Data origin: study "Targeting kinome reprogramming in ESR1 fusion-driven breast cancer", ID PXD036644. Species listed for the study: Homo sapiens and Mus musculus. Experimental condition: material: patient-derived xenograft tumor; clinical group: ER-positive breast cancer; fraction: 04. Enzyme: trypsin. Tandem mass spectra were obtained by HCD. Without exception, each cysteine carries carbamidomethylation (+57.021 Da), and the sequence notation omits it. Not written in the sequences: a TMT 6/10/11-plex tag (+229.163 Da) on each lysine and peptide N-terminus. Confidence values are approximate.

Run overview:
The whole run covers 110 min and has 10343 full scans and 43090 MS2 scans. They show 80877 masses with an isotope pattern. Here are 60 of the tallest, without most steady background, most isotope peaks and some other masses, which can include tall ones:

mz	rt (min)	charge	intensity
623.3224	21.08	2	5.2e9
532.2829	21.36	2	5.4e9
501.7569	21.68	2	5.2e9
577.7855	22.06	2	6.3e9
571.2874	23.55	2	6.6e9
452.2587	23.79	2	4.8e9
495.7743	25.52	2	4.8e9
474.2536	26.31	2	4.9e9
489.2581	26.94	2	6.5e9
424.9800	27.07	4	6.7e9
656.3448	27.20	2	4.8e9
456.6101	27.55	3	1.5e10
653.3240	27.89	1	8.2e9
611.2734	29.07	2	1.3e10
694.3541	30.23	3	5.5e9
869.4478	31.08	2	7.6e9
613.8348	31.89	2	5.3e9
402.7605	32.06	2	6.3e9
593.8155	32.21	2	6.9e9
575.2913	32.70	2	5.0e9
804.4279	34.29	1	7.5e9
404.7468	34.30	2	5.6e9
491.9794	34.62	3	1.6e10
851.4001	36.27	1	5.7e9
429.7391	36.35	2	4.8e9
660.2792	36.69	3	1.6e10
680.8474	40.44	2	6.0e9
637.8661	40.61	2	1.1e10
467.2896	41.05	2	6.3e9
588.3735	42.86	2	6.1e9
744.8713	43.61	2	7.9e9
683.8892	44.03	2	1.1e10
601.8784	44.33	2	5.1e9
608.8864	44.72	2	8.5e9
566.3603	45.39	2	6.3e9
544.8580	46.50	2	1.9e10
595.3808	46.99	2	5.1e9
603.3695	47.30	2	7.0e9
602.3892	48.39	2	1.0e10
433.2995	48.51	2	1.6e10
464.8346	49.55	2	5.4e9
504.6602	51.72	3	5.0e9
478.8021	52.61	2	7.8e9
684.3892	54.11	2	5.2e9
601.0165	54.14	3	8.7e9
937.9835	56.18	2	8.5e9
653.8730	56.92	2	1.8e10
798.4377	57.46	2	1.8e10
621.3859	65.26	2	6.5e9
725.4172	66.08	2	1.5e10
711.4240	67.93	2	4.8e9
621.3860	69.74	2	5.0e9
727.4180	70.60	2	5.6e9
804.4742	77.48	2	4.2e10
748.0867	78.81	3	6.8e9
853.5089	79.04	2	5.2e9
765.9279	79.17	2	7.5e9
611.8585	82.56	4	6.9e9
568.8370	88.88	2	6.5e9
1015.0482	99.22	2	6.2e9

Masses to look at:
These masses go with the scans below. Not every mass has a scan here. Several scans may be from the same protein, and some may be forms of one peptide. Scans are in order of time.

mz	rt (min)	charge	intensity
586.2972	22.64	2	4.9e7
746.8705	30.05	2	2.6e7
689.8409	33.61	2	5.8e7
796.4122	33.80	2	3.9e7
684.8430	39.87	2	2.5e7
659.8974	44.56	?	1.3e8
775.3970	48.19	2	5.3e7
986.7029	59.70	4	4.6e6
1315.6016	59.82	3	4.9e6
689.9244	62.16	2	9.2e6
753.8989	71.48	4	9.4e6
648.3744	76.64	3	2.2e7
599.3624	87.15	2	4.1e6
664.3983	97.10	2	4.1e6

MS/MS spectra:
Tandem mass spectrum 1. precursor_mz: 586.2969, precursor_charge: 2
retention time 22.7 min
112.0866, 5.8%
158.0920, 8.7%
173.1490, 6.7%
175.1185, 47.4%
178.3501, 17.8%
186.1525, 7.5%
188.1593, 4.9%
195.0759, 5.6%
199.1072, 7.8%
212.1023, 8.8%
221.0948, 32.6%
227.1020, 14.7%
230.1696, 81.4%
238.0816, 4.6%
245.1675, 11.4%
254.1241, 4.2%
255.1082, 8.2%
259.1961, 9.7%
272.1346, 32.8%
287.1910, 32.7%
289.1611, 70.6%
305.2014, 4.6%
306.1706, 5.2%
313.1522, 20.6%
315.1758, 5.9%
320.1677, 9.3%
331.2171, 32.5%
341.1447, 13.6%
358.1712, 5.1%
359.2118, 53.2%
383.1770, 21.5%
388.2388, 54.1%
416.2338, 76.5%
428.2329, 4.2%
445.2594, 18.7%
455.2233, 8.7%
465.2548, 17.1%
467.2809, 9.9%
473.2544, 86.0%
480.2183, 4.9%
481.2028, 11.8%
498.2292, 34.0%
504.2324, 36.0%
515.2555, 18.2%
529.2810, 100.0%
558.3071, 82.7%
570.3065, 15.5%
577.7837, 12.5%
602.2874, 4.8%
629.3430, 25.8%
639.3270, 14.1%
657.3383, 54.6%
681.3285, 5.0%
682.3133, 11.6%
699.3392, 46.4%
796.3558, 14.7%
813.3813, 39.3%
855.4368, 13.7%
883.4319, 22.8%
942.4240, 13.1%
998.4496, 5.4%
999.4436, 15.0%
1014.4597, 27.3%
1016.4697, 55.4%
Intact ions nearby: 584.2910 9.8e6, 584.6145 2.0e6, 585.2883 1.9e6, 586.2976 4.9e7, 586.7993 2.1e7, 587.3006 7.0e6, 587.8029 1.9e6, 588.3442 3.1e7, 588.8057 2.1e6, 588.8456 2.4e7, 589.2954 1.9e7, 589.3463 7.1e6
Peaks accounted for:
  175.1185 y1 +R
  289.1611 y2 +N
  515.2555 y4 +PE
  602.2874 y5 +S
  699.3392 y6 +P
  813.3813 y7 +N
  359.2118 b1 +E
  473.2544 b2 +N
  570.3065 b3 +P
  657.3383 b4 +S
  883.4319 b6 +PE
  158.0920 y1-17
  272.1346 y2-17
  498.2292 y4-17
  681.3285 y6-18
  682.3133 y6-17
  796.3558 y7-17
  639.3270 b4-18
  331.2171 a1
  445.2594 a2
  629.3430 a4
  855.4368 a6
  577.7837 parent-17^2+
  199.1072 int. PE-28
  212.1023 int. NP
  227.1020 int. PE
  341.1447 int. PEN
  112.0866 imm. R-17
  230.1696 tag ion
Rank 1: ENPSPENR (firm, 99%)
From: DNA-binding protein SATB2 (SATB2, Q9UPW6, Homo sapiens)

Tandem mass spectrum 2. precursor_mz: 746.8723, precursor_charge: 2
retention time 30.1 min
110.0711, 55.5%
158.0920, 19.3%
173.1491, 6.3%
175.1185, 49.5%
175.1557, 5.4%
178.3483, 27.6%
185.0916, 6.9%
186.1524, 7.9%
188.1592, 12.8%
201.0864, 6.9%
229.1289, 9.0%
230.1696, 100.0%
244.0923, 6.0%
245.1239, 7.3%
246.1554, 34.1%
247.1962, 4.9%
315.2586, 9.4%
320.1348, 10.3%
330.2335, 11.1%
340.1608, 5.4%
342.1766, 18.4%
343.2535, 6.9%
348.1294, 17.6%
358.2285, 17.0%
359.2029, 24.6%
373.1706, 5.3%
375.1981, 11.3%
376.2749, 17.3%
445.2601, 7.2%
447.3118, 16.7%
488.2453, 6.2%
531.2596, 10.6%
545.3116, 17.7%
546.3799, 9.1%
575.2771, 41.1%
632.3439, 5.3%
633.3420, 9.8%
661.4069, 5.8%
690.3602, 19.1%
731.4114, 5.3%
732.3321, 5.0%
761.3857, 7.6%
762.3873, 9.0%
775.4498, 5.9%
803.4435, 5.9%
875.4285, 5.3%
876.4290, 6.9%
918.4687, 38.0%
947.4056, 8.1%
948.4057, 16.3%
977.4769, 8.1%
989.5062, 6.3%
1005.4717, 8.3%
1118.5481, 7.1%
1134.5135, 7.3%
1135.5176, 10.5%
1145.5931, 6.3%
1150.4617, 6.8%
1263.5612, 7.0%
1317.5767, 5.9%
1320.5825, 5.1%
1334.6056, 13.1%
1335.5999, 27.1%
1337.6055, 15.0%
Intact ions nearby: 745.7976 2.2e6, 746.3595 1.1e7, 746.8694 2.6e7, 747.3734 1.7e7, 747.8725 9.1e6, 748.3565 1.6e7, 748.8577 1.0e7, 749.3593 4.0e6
Peaks accounted for:
  175.1185 y1 +R
  246.1554 y2 +A
  375.1981 y3 +E
  575.2771 y5 +AE
  1135.5176 y11
  358.2285 b1 +Q
  445.2601 b2 +S
  633.3420 b4 +TS
  690.3602 b5 +G
  803.4435 b6 +L
  918.4687 b7 +D
  989.5062 b8 +A
  1118.5481 b9 +E
  158.0920 y1-17
  229.1289 y2-17
  330.2335 a1
  775.4498 a6
  373.1706 int. SGLD
  230.1696 tag ion
Rank 1: QSTSGLDAEEAR (firm, 99%)
From: Microtubule-actin cross-linking factor 1, isoforms 1/2/3/4 (Macf1, Q9QXZ0, Mus musculus)

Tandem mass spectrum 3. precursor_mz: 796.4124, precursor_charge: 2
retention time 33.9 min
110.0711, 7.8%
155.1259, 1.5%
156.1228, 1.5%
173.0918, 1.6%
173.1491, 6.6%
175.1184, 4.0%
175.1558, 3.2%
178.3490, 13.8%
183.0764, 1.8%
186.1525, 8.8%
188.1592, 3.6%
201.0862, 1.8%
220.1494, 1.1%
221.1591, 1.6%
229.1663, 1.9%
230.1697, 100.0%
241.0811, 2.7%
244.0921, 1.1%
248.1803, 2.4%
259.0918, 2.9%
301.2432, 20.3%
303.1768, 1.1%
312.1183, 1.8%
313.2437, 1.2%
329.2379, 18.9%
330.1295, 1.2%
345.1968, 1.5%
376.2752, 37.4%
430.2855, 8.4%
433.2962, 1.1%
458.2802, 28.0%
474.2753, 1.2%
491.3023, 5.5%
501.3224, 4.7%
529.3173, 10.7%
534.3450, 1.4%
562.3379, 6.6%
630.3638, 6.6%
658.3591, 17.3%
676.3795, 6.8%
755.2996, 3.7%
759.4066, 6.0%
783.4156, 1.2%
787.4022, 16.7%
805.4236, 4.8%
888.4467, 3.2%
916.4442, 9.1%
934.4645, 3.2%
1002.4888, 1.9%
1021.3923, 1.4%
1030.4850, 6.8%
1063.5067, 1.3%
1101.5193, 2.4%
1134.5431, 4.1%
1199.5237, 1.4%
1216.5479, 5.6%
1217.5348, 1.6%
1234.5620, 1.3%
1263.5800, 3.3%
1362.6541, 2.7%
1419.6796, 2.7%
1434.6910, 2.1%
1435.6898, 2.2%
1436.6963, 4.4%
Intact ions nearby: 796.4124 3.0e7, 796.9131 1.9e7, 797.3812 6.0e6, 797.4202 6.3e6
Peaks accounted for:
  376.2752 y1 +K
  491.3023 y2 +D
  562.3379 y3 +A
  676.3795 y4 +N
  805.4236 y5 +E
  934.4645 y6 +E
  1063.5067 y7 +E
  1134.5431 y8 +A
  1263.5800 y9 +E
  329.2379 b1 +V
  458.2802 b2 +E
  529.3173 b3 +A
  658.3591 b4 +E
  787.4022 b5 +E
  916.4442 b6 +E
  1030.4850 b7 +N
  1101.5193 b8 +A
  1216.5479 b9 +D
  474.2753 y2-17
  1199.5237 b9-17
  301.2432 a1
  430.2855 a2
  501.3224 a3
  630.3638 a4
  759.4066 a5
  888.4467 a6
  1002.4888 a7
  173.0918 int. EA-28
  183.0764 int. EA-18
  201.0862 int. EA
  241.0811 int. EE-18
  244.0921 int. EN
  259.0918 int. EE
  312.1183 int. EAE-18
  330.1295 int. EAE
  230.1697 tag ion
Rank 1: VEAEEENADK (firm, 99%)
From: DNA-binding protein SATB2 (SATB2, Q9UPW6, Homo sapiens)

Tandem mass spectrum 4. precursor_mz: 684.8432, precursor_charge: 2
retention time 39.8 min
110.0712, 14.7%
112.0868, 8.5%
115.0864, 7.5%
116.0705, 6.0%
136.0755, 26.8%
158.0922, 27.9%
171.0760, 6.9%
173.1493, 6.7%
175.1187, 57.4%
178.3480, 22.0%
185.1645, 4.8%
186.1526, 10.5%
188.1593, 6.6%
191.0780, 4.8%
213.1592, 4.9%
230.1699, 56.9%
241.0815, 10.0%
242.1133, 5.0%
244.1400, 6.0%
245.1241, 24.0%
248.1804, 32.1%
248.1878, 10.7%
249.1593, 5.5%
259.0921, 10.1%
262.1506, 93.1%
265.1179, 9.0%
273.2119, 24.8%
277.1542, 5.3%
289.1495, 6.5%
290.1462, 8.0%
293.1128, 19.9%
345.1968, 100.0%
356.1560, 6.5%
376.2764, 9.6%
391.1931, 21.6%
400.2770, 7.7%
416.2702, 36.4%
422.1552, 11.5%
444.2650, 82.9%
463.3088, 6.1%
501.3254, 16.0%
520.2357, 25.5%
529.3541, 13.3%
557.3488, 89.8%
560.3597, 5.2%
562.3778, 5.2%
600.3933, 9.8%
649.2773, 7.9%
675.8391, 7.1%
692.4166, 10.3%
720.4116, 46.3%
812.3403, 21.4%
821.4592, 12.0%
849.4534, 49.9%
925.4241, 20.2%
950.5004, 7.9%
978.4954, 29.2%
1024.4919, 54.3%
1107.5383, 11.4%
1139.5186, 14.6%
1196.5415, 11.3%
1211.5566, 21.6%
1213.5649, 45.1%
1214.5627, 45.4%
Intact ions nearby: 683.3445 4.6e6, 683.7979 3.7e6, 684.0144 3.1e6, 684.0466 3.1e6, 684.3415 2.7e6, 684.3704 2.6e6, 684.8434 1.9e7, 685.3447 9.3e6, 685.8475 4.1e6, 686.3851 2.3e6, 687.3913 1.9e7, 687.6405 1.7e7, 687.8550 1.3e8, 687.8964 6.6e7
Peaks accounted for:
  175.1187 y1 +R
  262.1506 y2 +S
  391.1931 y3 +E
  520.2357 y4 +E
  649.2773 y5 +E
  812.3403 y6 +Y
  925.4241 y7 +I
  1024.4919 y8 +V
  345.1968 b1 +D
  444.2650 b2 +V
  557.3488 b3 +I
  720.4116 b4 +Y
  849.4534 b5 +E
  978.4954 b6 +E
  1107.5383 b7 +E
  158.0922 y1-17
  244.1400 y2-18
  245.1241 y2-17
  416.2702 a2
  529.3541 a3
  692.4166 a4
  821.4592 a5
  950.5004 a6
  675.8391 parent-18^2+
  185.1645 int. VI-28
  213.1592 int. VI
  241.0815 int. EE-18
  249.1593 int. IY-28
  259.0921 int. EE
  265.1179 int. YE-28
  277.1542 int. IY
  293.1128 int. YE
  422.1552 int. YEE
  112.0868 imm. R-17
  136.0755 imm. Y
  230.1699 tag ion
Rank 1: DVIYEEESR (firm, 99%)
From: DNA-binding protein SATB2 (SATB2, Q9UPW6, Homo sapiens)

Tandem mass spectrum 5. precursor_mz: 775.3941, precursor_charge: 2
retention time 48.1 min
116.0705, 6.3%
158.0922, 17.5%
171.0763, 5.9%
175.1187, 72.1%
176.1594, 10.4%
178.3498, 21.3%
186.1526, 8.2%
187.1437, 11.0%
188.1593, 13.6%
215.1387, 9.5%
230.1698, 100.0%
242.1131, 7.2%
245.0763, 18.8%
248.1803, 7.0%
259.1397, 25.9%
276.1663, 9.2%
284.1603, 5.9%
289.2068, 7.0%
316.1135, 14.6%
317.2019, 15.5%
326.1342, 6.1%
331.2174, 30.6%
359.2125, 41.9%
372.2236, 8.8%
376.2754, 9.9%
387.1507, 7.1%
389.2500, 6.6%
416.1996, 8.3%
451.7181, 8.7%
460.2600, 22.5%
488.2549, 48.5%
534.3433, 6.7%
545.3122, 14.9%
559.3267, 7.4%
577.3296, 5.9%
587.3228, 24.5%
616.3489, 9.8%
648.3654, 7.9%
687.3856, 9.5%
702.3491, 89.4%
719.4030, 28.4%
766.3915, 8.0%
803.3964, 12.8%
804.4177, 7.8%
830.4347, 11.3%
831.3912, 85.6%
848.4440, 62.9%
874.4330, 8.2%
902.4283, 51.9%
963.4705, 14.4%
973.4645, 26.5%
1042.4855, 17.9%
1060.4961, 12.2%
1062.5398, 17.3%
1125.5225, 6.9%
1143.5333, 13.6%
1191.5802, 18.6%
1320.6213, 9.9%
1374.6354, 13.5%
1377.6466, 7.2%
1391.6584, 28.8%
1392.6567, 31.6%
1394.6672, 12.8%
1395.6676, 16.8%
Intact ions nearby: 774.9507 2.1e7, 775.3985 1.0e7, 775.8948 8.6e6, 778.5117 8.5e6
Peaks accounted for:
  175.1187 y1 +R
  276.1663 y2 +T
  389.2500 y3 +L
  577.3296 y5 +ST
  648.3654 y6 +A
  719.4030 y7 +A
  848.4440 y8 +E
  963.4705 y9 +D
  1062.5398 y10 +V
  1191.5802 y11 +E
  359.2125 b1 +E
  488.2549 b2 +E
  587.3228 b3 +V
  702.3491 b4 +D
  831.3912 b5 +E
  902.4283 b6 +A
  973.4645 b7 +A
  1060.4961 b8 +S
  158.0922 y1-17
  259.1397 y2-17
  372.2236 y3-17
  830.4347 y8-18
  1042.4855 b8-18
  1143.5333 b9-18
  331.2174 a1
  460.2600 a2
  559.3267 a3
  803.3964 a5
  874.4330 a6
  766.3915 parent-18^2+
  187.1437 int. TL-28
  215.1387 int. TL
  245.0763 int. DE
  316.1135 int. DEA
  387.1507 int. DEAA
  230.1698 tag ion
Rank 1: EEVDEAASTLTR (firm, 99%)
From: F-box only protein 4 (FBXO4, Q9UKT5, Homo sapiens)

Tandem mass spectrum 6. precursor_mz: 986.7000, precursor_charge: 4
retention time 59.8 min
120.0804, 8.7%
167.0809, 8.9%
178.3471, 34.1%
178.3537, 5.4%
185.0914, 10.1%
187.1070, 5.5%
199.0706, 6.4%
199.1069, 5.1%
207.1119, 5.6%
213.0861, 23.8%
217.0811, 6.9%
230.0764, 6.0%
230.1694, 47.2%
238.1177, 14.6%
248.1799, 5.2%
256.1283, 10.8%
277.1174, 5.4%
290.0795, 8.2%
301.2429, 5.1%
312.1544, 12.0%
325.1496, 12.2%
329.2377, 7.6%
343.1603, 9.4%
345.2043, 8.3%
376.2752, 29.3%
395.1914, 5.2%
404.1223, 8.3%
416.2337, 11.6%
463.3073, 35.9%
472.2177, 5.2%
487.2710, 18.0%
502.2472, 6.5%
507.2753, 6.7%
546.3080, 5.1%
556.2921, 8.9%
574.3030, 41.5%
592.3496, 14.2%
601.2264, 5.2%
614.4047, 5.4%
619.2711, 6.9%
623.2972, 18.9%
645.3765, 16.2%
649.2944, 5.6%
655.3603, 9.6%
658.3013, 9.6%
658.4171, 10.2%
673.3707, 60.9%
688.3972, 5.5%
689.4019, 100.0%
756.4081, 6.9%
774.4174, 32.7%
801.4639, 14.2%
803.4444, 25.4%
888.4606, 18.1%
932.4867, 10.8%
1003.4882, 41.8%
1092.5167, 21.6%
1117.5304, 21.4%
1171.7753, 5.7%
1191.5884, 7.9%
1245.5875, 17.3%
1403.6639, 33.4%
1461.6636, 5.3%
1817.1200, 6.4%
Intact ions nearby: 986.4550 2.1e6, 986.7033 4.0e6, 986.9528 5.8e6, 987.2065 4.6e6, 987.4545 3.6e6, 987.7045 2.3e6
Peaks accounted for:
  376.2752 y1 +K
  463.3073 y2 +S
  592.3496 y3 +E
  689.4019 y4 +P
  345.2043 y4^2+
  803.4444 y5 +N
  932.4867 y6 +E
  1092.5167 y7 +C
  1191.5884 y8 +V
  1403.6639 y10 +PD
  416.2337 b2 +GE
  487.2710 b3 +A
  574.3030 b4 +S
  673.3707 b5 +V
  774.4174 b6 +T
  888.4606 b7 +N
  1003.4882 b8 +D
  1117.5304 b9 +N
  1245.5875 b10 +Q
  1461.6636 b12 +SE
  556.2921 b4-18
  655.3603 b5-18
  756.4081 b6-18
  546.3080 a4
  645.3765 a5
  167.0809 int. PS-18
  185.0914 int. PS
  187.1070 int. SV
  199.0706 int. SE-18
  199.1069 int. TP
  213.0861 int. PD
  217.0811 int. SE
  230.0764 int. ND
  238.1177 int. PSA-18
  256.1283 int. PSA
  277.1174 int. FE
  290.0795 int. CE
  312.1544 int. PDV
  343.1603 int. PSAS
  404.1223 int. CEN
  601.2264 int. PDVCE
  619.2711 int. PSASFE
  120.0804 imm. F
  230.1694 tag ion
Rank 1: GEASVTNDNQSESSVSTPSASFEPDVCENPESK (firm, 99%)
From: UBX domain-containing protein 4 (Ubxn4, Q8VCH8, Mus musculus)

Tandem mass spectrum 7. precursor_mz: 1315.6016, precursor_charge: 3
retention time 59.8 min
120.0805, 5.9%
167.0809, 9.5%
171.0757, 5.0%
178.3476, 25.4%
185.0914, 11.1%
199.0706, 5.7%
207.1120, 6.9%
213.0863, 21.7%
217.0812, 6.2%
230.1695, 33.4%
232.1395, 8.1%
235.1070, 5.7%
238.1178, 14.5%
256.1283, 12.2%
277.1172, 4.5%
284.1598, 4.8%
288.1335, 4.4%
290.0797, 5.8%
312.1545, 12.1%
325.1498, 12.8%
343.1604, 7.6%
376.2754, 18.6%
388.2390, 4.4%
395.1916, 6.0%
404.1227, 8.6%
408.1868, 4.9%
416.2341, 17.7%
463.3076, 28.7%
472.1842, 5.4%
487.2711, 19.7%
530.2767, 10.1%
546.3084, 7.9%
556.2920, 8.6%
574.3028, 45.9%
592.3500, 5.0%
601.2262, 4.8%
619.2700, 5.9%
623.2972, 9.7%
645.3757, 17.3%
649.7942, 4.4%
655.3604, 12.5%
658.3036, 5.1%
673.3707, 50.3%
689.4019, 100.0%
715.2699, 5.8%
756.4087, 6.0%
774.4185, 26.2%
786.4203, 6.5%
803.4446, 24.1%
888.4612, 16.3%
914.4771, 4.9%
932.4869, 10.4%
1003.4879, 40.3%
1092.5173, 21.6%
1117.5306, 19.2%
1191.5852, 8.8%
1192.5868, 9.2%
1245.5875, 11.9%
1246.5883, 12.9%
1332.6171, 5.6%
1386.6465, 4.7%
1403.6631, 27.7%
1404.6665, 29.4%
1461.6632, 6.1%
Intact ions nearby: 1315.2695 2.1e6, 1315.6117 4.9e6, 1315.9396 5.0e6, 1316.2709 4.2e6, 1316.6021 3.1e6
Peaks accounted for:
  376.2754 y1 +K
  463.3076 y2 +S
  592.3500 y3 +E
  689.4019 y4 +P
  803.4446 y5 +N
  932.4869 y6 +E
  1092.5173 y7 +C
  1191.5852 y8 +V
  1403.6631 y10 +PD
  416.2341 b2 +GE
  487.2711 b3 +A
  574.3028 b4 +S
  673.3707 b5 +V
  774.4185 b6 +T
  888.4612 b7 +N
  1003.4879 b8 +D
  1117.5306 b9 +N
  1245.5875 b10 +Q
  1332.6171 b11 +S
  1461.6632 b12 +E
  786.4203 y5-17
  914.4771 y6-18
  1386.6465 y10-17
  556.2920 b4-18
  655.3604 b5-18
  756.4087 b6-18
  388.2390 a2
  546.3084 a4
  645.3757 a5
  167.0809 int. PS-18
  185.0914 int. PS
  199.0706 int. SE-18
  207.1120 int. SF-28
  213.0863 int. PD
  217.0812 int. SE
  235.1070 int. SF
  238.1178 int. PSA-18
  256.1283 int. PSA
  277.1172 int. FE
  290.0797 int. CE
  312.1545 int. PDV
  343.1604 int. PSAS
  404.1227 int. CEN
  472.1842 int. PDVC
  601.2262 int. PDVCE
  619.2700 int. PSASFE
  715.2699 int. PDVCEN
  120.0805 imm. F
  230.1695 tag ion
  1192.5868 y8 M+1
  1246.5883 b10 M+1
  1404.6665 y10 M+1
Rank 1: GEASVTNDNQSESSVSTPSASFEPDVCENPESK with an M+1 precursor (firm, 99%)
From: UBX domain-containing protein 4 (Ubxn4, Q8VCH8, Mus musculus)

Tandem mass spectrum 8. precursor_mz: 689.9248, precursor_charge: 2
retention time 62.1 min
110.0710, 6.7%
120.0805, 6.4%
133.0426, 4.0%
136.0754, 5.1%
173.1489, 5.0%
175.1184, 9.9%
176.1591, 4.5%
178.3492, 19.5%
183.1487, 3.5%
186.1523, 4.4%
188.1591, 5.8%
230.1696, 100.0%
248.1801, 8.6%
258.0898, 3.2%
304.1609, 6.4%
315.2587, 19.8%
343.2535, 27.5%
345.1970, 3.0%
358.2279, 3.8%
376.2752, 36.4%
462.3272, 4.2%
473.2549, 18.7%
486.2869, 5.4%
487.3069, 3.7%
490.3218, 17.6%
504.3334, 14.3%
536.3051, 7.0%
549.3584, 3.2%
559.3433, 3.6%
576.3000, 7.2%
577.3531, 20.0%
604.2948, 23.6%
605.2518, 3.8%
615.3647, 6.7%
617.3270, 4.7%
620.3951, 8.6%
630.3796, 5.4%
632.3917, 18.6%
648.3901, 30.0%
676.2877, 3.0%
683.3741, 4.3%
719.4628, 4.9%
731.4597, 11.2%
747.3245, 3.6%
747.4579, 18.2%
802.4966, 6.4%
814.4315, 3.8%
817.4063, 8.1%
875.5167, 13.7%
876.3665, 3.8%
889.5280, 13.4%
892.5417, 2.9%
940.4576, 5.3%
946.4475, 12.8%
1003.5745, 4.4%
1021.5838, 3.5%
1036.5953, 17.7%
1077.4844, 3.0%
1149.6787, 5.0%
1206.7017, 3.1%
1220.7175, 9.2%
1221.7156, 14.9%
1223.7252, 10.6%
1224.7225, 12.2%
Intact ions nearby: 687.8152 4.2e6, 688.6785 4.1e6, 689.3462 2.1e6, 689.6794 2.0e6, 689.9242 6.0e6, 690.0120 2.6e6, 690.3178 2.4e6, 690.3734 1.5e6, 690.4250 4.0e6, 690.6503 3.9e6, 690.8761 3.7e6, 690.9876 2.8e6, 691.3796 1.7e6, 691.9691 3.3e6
Peaks accounted for:
  376.2752 y1 +K
  504.3334 y2 +Q
  632.3917 y3 +Q
  731.4597 y4 +V
  802.4966 y5 +A
  889.5280 y6 +S
  1036.5953 y7 +F
  343.2535 b1 +L
  490.3218 b2 +F
  577.3531 b3 +S
  648.3901 b4 +A
  747.4579 b5 +V
  875.5167 b6 +Q
  1003.5745 b7 +Q
  487.3069 y2-17
  615.3647 y3-17
  559.3433 b3-18
  630.3796 b4-18
  315.2587 a1
  462.3272 a2
  549.3584 a3
  620.3951 a4
  719.4628 a5
  120.0805 imm. F
  230.1696 tag ion
Rank 1: LFSAVQQK (firm, 99%)
From: POC1 centriolar protein homolog B (POC1B, Q8TC44, Homo sapiens)

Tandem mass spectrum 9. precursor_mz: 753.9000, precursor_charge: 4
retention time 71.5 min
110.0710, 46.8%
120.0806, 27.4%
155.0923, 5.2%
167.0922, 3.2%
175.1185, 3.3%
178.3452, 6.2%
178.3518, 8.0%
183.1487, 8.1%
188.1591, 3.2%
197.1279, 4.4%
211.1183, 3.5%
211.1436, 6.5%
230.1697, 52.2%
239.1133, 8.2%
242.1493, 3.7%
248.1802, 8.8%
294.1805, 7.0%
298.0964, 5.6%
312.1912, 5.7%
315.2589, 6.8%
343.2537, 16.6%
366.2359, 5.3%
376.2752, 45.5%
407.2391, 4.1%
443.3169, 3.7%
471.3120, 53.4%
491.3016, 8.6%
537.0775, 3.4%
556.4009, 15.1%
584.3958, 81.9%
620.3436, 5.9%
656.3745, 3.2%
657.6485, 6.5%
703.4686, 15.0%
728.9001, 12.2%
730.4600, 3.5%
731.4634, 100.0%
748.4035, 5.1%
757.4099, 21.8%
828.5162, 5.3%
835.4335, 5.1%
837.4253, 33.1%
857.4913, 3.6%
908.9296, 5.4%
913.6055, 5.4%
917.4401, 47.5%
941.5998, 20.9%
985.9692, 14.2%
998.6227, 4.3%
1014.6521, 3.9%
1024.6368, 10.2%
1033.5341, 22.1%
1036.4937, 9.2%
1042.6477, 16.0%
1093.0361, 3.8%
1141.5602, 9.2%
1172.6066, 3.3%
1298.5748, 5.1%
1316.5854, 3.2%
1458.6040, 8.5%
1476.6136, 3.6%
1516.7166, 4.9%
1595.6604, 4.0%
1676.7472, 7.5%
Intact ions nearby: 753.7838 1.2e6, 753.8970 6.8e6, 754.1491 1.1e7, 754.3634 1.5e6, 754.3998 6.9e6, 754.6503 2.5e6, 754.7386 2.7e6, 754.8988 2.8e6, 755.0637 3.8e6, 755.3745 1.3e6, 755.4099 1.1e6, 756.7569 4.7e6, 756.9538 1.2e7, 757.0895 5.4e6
Peaks accounted for:
  376.2752 y1 +K
  491.3016 y2 +D
  620.3436 y3 +E
  748.4035 y4 +Q
  835.4335 y5 +S
  1033.5341 y7 +PT
  728.9001 y11^2+
  757.4099 y12^2+ +G
  837.4253 y13^2+ +C
  917.4401 y14^2+ +C
  985.9692 y15^2+ +H
  657.6485 y15^3+
  1036.4937 y16^2+ +T
  1093.0361 y17^2+ +L
  1141.5602 y18^2+ +P
  343.2537 b1 +L
  471.3120 b2 +Q
  584.3958 b3 +L
  731.4634 b4 +F
  828.5162 b5 +P
  941.5998 b6 +L
  1042.6477 b7 +T
  1172.6066 y8-17
  908.9296 y14-17^2+
  1024.6368 b7-18
  315.2589 a1
  443.3169 a2
  556.4009 a3
  703.4686 a4
  913.6055 a6
  1014.6521 a7
  183.1487 int. PL-28
  211.1183 int. TH-28
  211.1436 int. PL
  239.1133 int. TH
  242.1493 int. QL
  294.1805 int. PLT-18
  298.0964 int. HC
  312.1912 int. PLT
  110.0710 imm. H
  120.0806 imm. F
  230.1697 tag ion
Rank 1: LQLFPLTHCCGPGLRPTSQEDK (firm, 99%)
From: Bcl-2-modifying factor (BMF, Q96LC9, Homo sapiens)

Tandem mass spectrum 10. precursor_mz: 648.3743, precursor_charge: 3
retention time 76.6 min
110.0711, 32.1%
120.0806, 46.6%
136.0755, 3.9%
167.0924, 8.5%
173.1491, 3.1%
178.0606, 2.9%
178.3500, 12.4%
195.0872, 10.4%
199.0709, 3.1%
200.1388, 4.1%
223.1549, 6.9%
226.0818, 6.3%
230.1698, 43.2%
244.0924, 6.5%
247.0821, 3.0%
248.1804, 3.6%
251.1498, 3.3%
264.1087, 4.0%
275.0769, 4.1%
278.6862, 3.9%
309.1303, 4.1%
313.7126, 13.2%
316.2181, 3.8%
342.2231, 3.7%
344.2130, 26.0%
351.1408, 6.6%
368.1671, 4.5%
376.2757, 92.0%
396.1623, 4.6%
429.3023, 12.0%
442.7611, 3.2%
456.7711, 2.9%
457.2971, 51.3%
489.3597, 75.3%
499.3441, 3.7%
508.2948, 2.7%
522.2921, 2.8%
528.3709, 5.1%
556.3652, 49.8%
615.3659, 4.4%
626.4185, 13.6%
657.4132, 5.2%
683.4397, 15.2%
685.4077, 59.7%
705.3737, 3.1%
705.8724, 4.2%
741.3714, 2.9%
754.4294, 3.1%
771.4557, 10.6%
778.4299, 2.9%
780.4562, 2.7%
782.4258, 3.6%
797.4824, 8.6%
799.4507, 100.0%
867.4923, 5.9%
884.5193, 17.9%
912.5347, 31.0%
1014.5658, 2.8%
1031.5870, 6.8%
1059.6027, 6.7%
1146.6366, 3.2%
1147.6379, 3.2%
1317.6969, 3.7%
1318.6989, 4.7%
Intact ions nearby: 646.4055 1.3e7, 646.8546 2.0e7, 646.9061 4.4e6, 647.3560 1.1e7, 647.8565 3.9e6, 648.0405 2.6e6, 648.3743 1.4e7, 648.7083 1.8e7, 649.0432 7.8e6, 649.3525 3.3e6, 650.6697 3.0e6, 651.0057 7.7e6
Peaks accounted for:
  376.2757 y1 +K
  489.3597 y2 +I
  626.4185 y3 +H
  313.7126 y3^2+
  683.4397 y4 +G
  342.2231 y4^2+
  797.4824 y5 +N
  884.5193 y6 +S
  442.7611 y6^2+
  1031.5870 y7 +F
  344.2130 b1 +N
  457.2971 b2 +L
  556.3652 b3 +V
  685.4077 b4 +E
  799.4507 b5 +N
  912.5347 b6 +L
  1059.6027 b7 +F
  1146.6366 b8 +S
  1317.6969 b10 +NG
  780.4562 y5-17
  867.4923 y6-17
  1014.5658 y7-17
  782.4258 b5-17
  316.2181 a1
  429.3023 a2
  528.3709 a3
  657.4132 a4
  771.4557 a5
  167.0924 int. GH-28
  195.0872 int. GH
  223.1549 int. HI-28
  226.0818 int. EN-18
  244.0924 int. EN
  251.1498 int. HI
  309.1303 int. NGH
  396.1623 int. SNGH
  110.0711 imm. H
  120.0806 imm. F
  230.1698 tag ion
  1147.6379 b8 M+1
  1318.6989 b10 M+1
Rank 1: NLVENLFSNGHIK (firm, 99%)
From: Activating signal cointegrator 1 complex subunit 3 (ASCC3, Q8N3C0, Homo sapiens)

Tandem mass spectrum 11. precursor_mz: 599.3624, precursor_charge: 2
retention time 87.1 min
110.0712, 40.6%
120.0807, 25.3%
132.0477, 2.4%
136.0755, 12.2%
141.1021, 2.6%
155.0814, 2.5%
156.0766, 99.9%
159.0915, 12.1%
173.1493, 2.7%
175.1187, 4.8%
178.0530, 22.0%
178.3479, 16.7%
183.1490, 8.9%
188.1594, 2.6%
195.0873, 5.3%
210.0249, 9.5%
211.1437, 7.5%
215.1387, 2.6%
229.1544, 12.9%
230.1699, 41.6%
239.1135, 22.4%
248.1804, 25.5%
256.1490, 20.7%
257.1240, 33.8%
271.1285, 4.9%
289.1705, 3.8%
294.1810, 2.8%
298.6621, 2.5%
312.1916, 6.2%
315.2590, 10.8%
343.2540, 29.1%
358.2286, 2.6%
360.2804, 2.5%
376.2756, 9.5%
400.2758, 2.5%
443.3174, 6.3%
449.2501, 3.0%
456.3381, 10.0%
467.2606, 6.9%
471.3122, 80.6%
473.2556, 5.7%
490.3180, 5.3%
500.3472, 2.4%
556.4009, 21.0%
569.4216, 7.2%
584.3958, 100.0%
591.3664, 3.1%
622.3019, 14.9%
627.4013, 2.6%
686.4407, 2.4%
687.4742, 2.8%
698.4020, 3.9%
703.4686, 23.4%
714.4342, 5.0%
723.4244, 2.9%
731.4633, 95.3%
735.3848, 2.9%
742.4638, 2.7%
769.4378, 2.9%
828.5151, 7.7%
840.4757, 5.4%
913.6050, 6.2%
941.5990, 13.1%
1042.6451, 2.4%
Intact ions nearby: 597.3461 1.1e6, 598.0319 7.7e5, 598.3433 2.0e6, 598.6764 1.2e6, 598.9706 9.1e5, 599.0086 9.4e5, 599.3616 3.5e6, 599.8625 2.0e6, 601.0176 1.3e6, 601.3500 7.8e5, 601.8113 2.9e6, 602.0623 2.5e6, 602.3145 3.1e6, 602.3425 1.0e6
Compared with scan 9, this peptide measures about 1814.86 Da lighter. The peaks in common include that scan's b1, b2, b3, b4, b5, b6 and b7.
Peaks accounted for:
  156.0766 y1 +H
  257.1240 y2 +T
  467.2606 y4 +PL
  343.2540 b1 +L
  471.3122 b2 +Q
  584.3958 b3 +L
  731.4633 b4 +F
  828.5151 b5 +P
  941.5990 b6 +L
  1042.6451 b7 +T
  239.1135 y2-18
  449.2501 y4-18
  298.6621 y5-18^2+
  714.4342 b4-17
  315.2590 a1
  443.3174 a2
  556.4009 a3
  703.4686 a4
  913.6050 a6
  183.1490 int. PL-28
  211.1437 int. PL
  215.1387 int. LT
  294.1810 int. PLT-18
  312.1916 int. PLT
  110.0712 imm. H
  120.0807 imm. F
  230.1699 tag ion
Rank 1: LQLFPLTH (firm, 99%)
From: Bcl-2-modifying factor (BMF, Q96LC9, Homo sapiens)

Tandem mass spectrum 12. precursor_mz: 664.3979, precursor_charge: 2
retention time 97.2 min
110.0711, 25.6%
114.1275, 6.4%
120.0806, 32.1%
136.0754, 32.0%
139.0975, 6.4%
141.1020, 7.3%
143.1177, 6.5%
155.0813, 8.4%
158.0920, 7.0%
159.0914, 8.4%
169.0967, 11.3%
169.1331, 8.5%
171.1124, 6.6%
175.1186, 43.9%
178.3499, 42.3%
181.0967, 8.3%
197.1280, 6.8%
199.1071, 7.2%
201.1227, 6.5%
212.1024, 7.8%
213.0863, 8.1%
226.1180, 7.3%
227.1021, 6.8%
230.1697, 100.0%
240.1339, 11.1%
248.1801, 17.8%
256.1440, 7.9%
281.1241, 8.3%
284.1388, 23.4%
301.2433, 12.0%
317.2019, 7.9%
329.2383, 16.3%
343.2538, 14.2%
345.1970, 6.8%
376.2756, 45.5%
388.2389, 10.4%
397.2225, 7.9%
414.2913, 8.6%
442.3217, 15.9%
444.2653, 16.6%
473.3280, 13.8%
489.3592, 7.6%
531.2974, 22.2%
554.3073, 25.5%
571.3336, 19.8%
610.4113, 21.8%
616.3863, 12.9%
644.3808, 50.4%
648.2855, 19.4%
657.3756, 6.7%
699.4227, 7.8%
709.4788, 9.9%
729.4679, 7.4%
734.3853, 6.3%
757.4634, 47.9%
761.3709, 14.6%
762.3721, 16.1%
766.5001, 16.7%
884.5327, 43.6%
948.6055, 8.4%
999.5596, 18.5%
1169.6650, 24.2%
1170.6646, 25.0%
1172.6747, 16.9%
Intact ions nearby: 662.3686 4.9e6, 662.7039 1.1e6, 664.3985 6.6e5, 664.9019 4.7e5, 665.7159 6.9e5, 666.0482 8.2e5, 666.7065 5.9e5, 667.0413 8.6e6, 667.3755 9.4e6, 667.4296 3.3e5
Peaks accounted for:
  175.1186 y1 +R
  571.3336 y4 +PWI
  884.5327 y7 +SLI
  999.5596 y8 +D
  329.2383 b1 +V
  444.2653 b2 +D
  531.2974 b3 +S
  644.3808 b4 +L
  757.4634 b5 +I
  158.0920 y1-17
  554.3073 y4-17
  301.2433 a1
  616.3863 a4
  729.4679 a5
  397.2225 int. IPW
  159.0914 imm. W
  230.1697 tag ion
Rank 1: VDSLIPWIR (firm, 99%)
From: Microtubule-actin cross-linking factor 1, isoforms 1/2/3/4 (Macf1, Q9QXZ0, Mus musculus)

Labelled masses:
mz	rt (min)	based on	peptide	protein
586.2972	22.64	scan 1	ENPSPENR	SATB2
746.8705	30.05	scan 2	QSTSGLDAEEAR	Macf1
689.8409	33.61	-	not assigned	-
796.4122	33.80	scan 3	VEAEEENADK	SATB2
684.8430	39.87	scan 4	DVIYEEESR	SATB2
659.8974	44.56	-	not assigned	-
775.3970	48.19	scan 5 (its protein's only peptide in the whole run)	EEVDEAASTLTR	FBXO4 (rests on one peptide)
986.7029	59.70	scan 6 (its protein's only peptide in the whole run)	GEASVTNDNQSESSVSTPSASFEPDVCENPESK	Ubxn4 (rests on one peptide)
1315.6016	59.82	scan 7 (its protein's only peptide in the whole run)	GEASVTNDNQSESSVSTPSASFEPDVCENPESK with an M+1 precursor	Ubxn4 (rests on one peptide)
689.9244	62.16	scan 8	LFSAVQQK	POC1B
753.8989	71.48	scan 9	LQLFPLTHCCGPGLRPTSQEDK	BMF
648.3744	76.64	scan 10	NLVENLFSNGHIK	ASCC3
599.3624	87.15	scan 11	LQLFPLTH	BMF
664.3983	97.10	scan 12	VDSLIPWIR	Macf1

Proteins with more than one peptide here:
- Scans 1, 3 and 4: 3 peptides of DNA-binding protein SATB2 (SATB2, Q9UPW6, Homo sapiens). These scans cover residues 525-532, 553-561 and 713-722 of its 733 residues.
- Scans 2 and 12: 2 peptides of Microtubule-actin cross-linking factor 1, isoforms 1/2/3/4 (Macf1, Q9QXZ0, Mus musculus). These scans cover residues 323-331 and 2904-2915 of its 7354 residues.
- Scans 9 and 11: 2 peptides of Bcl-2-modifying factor (BMF, Q96LC9, Homo sapiens). These scans cover residues 47-68 of its 184 residues.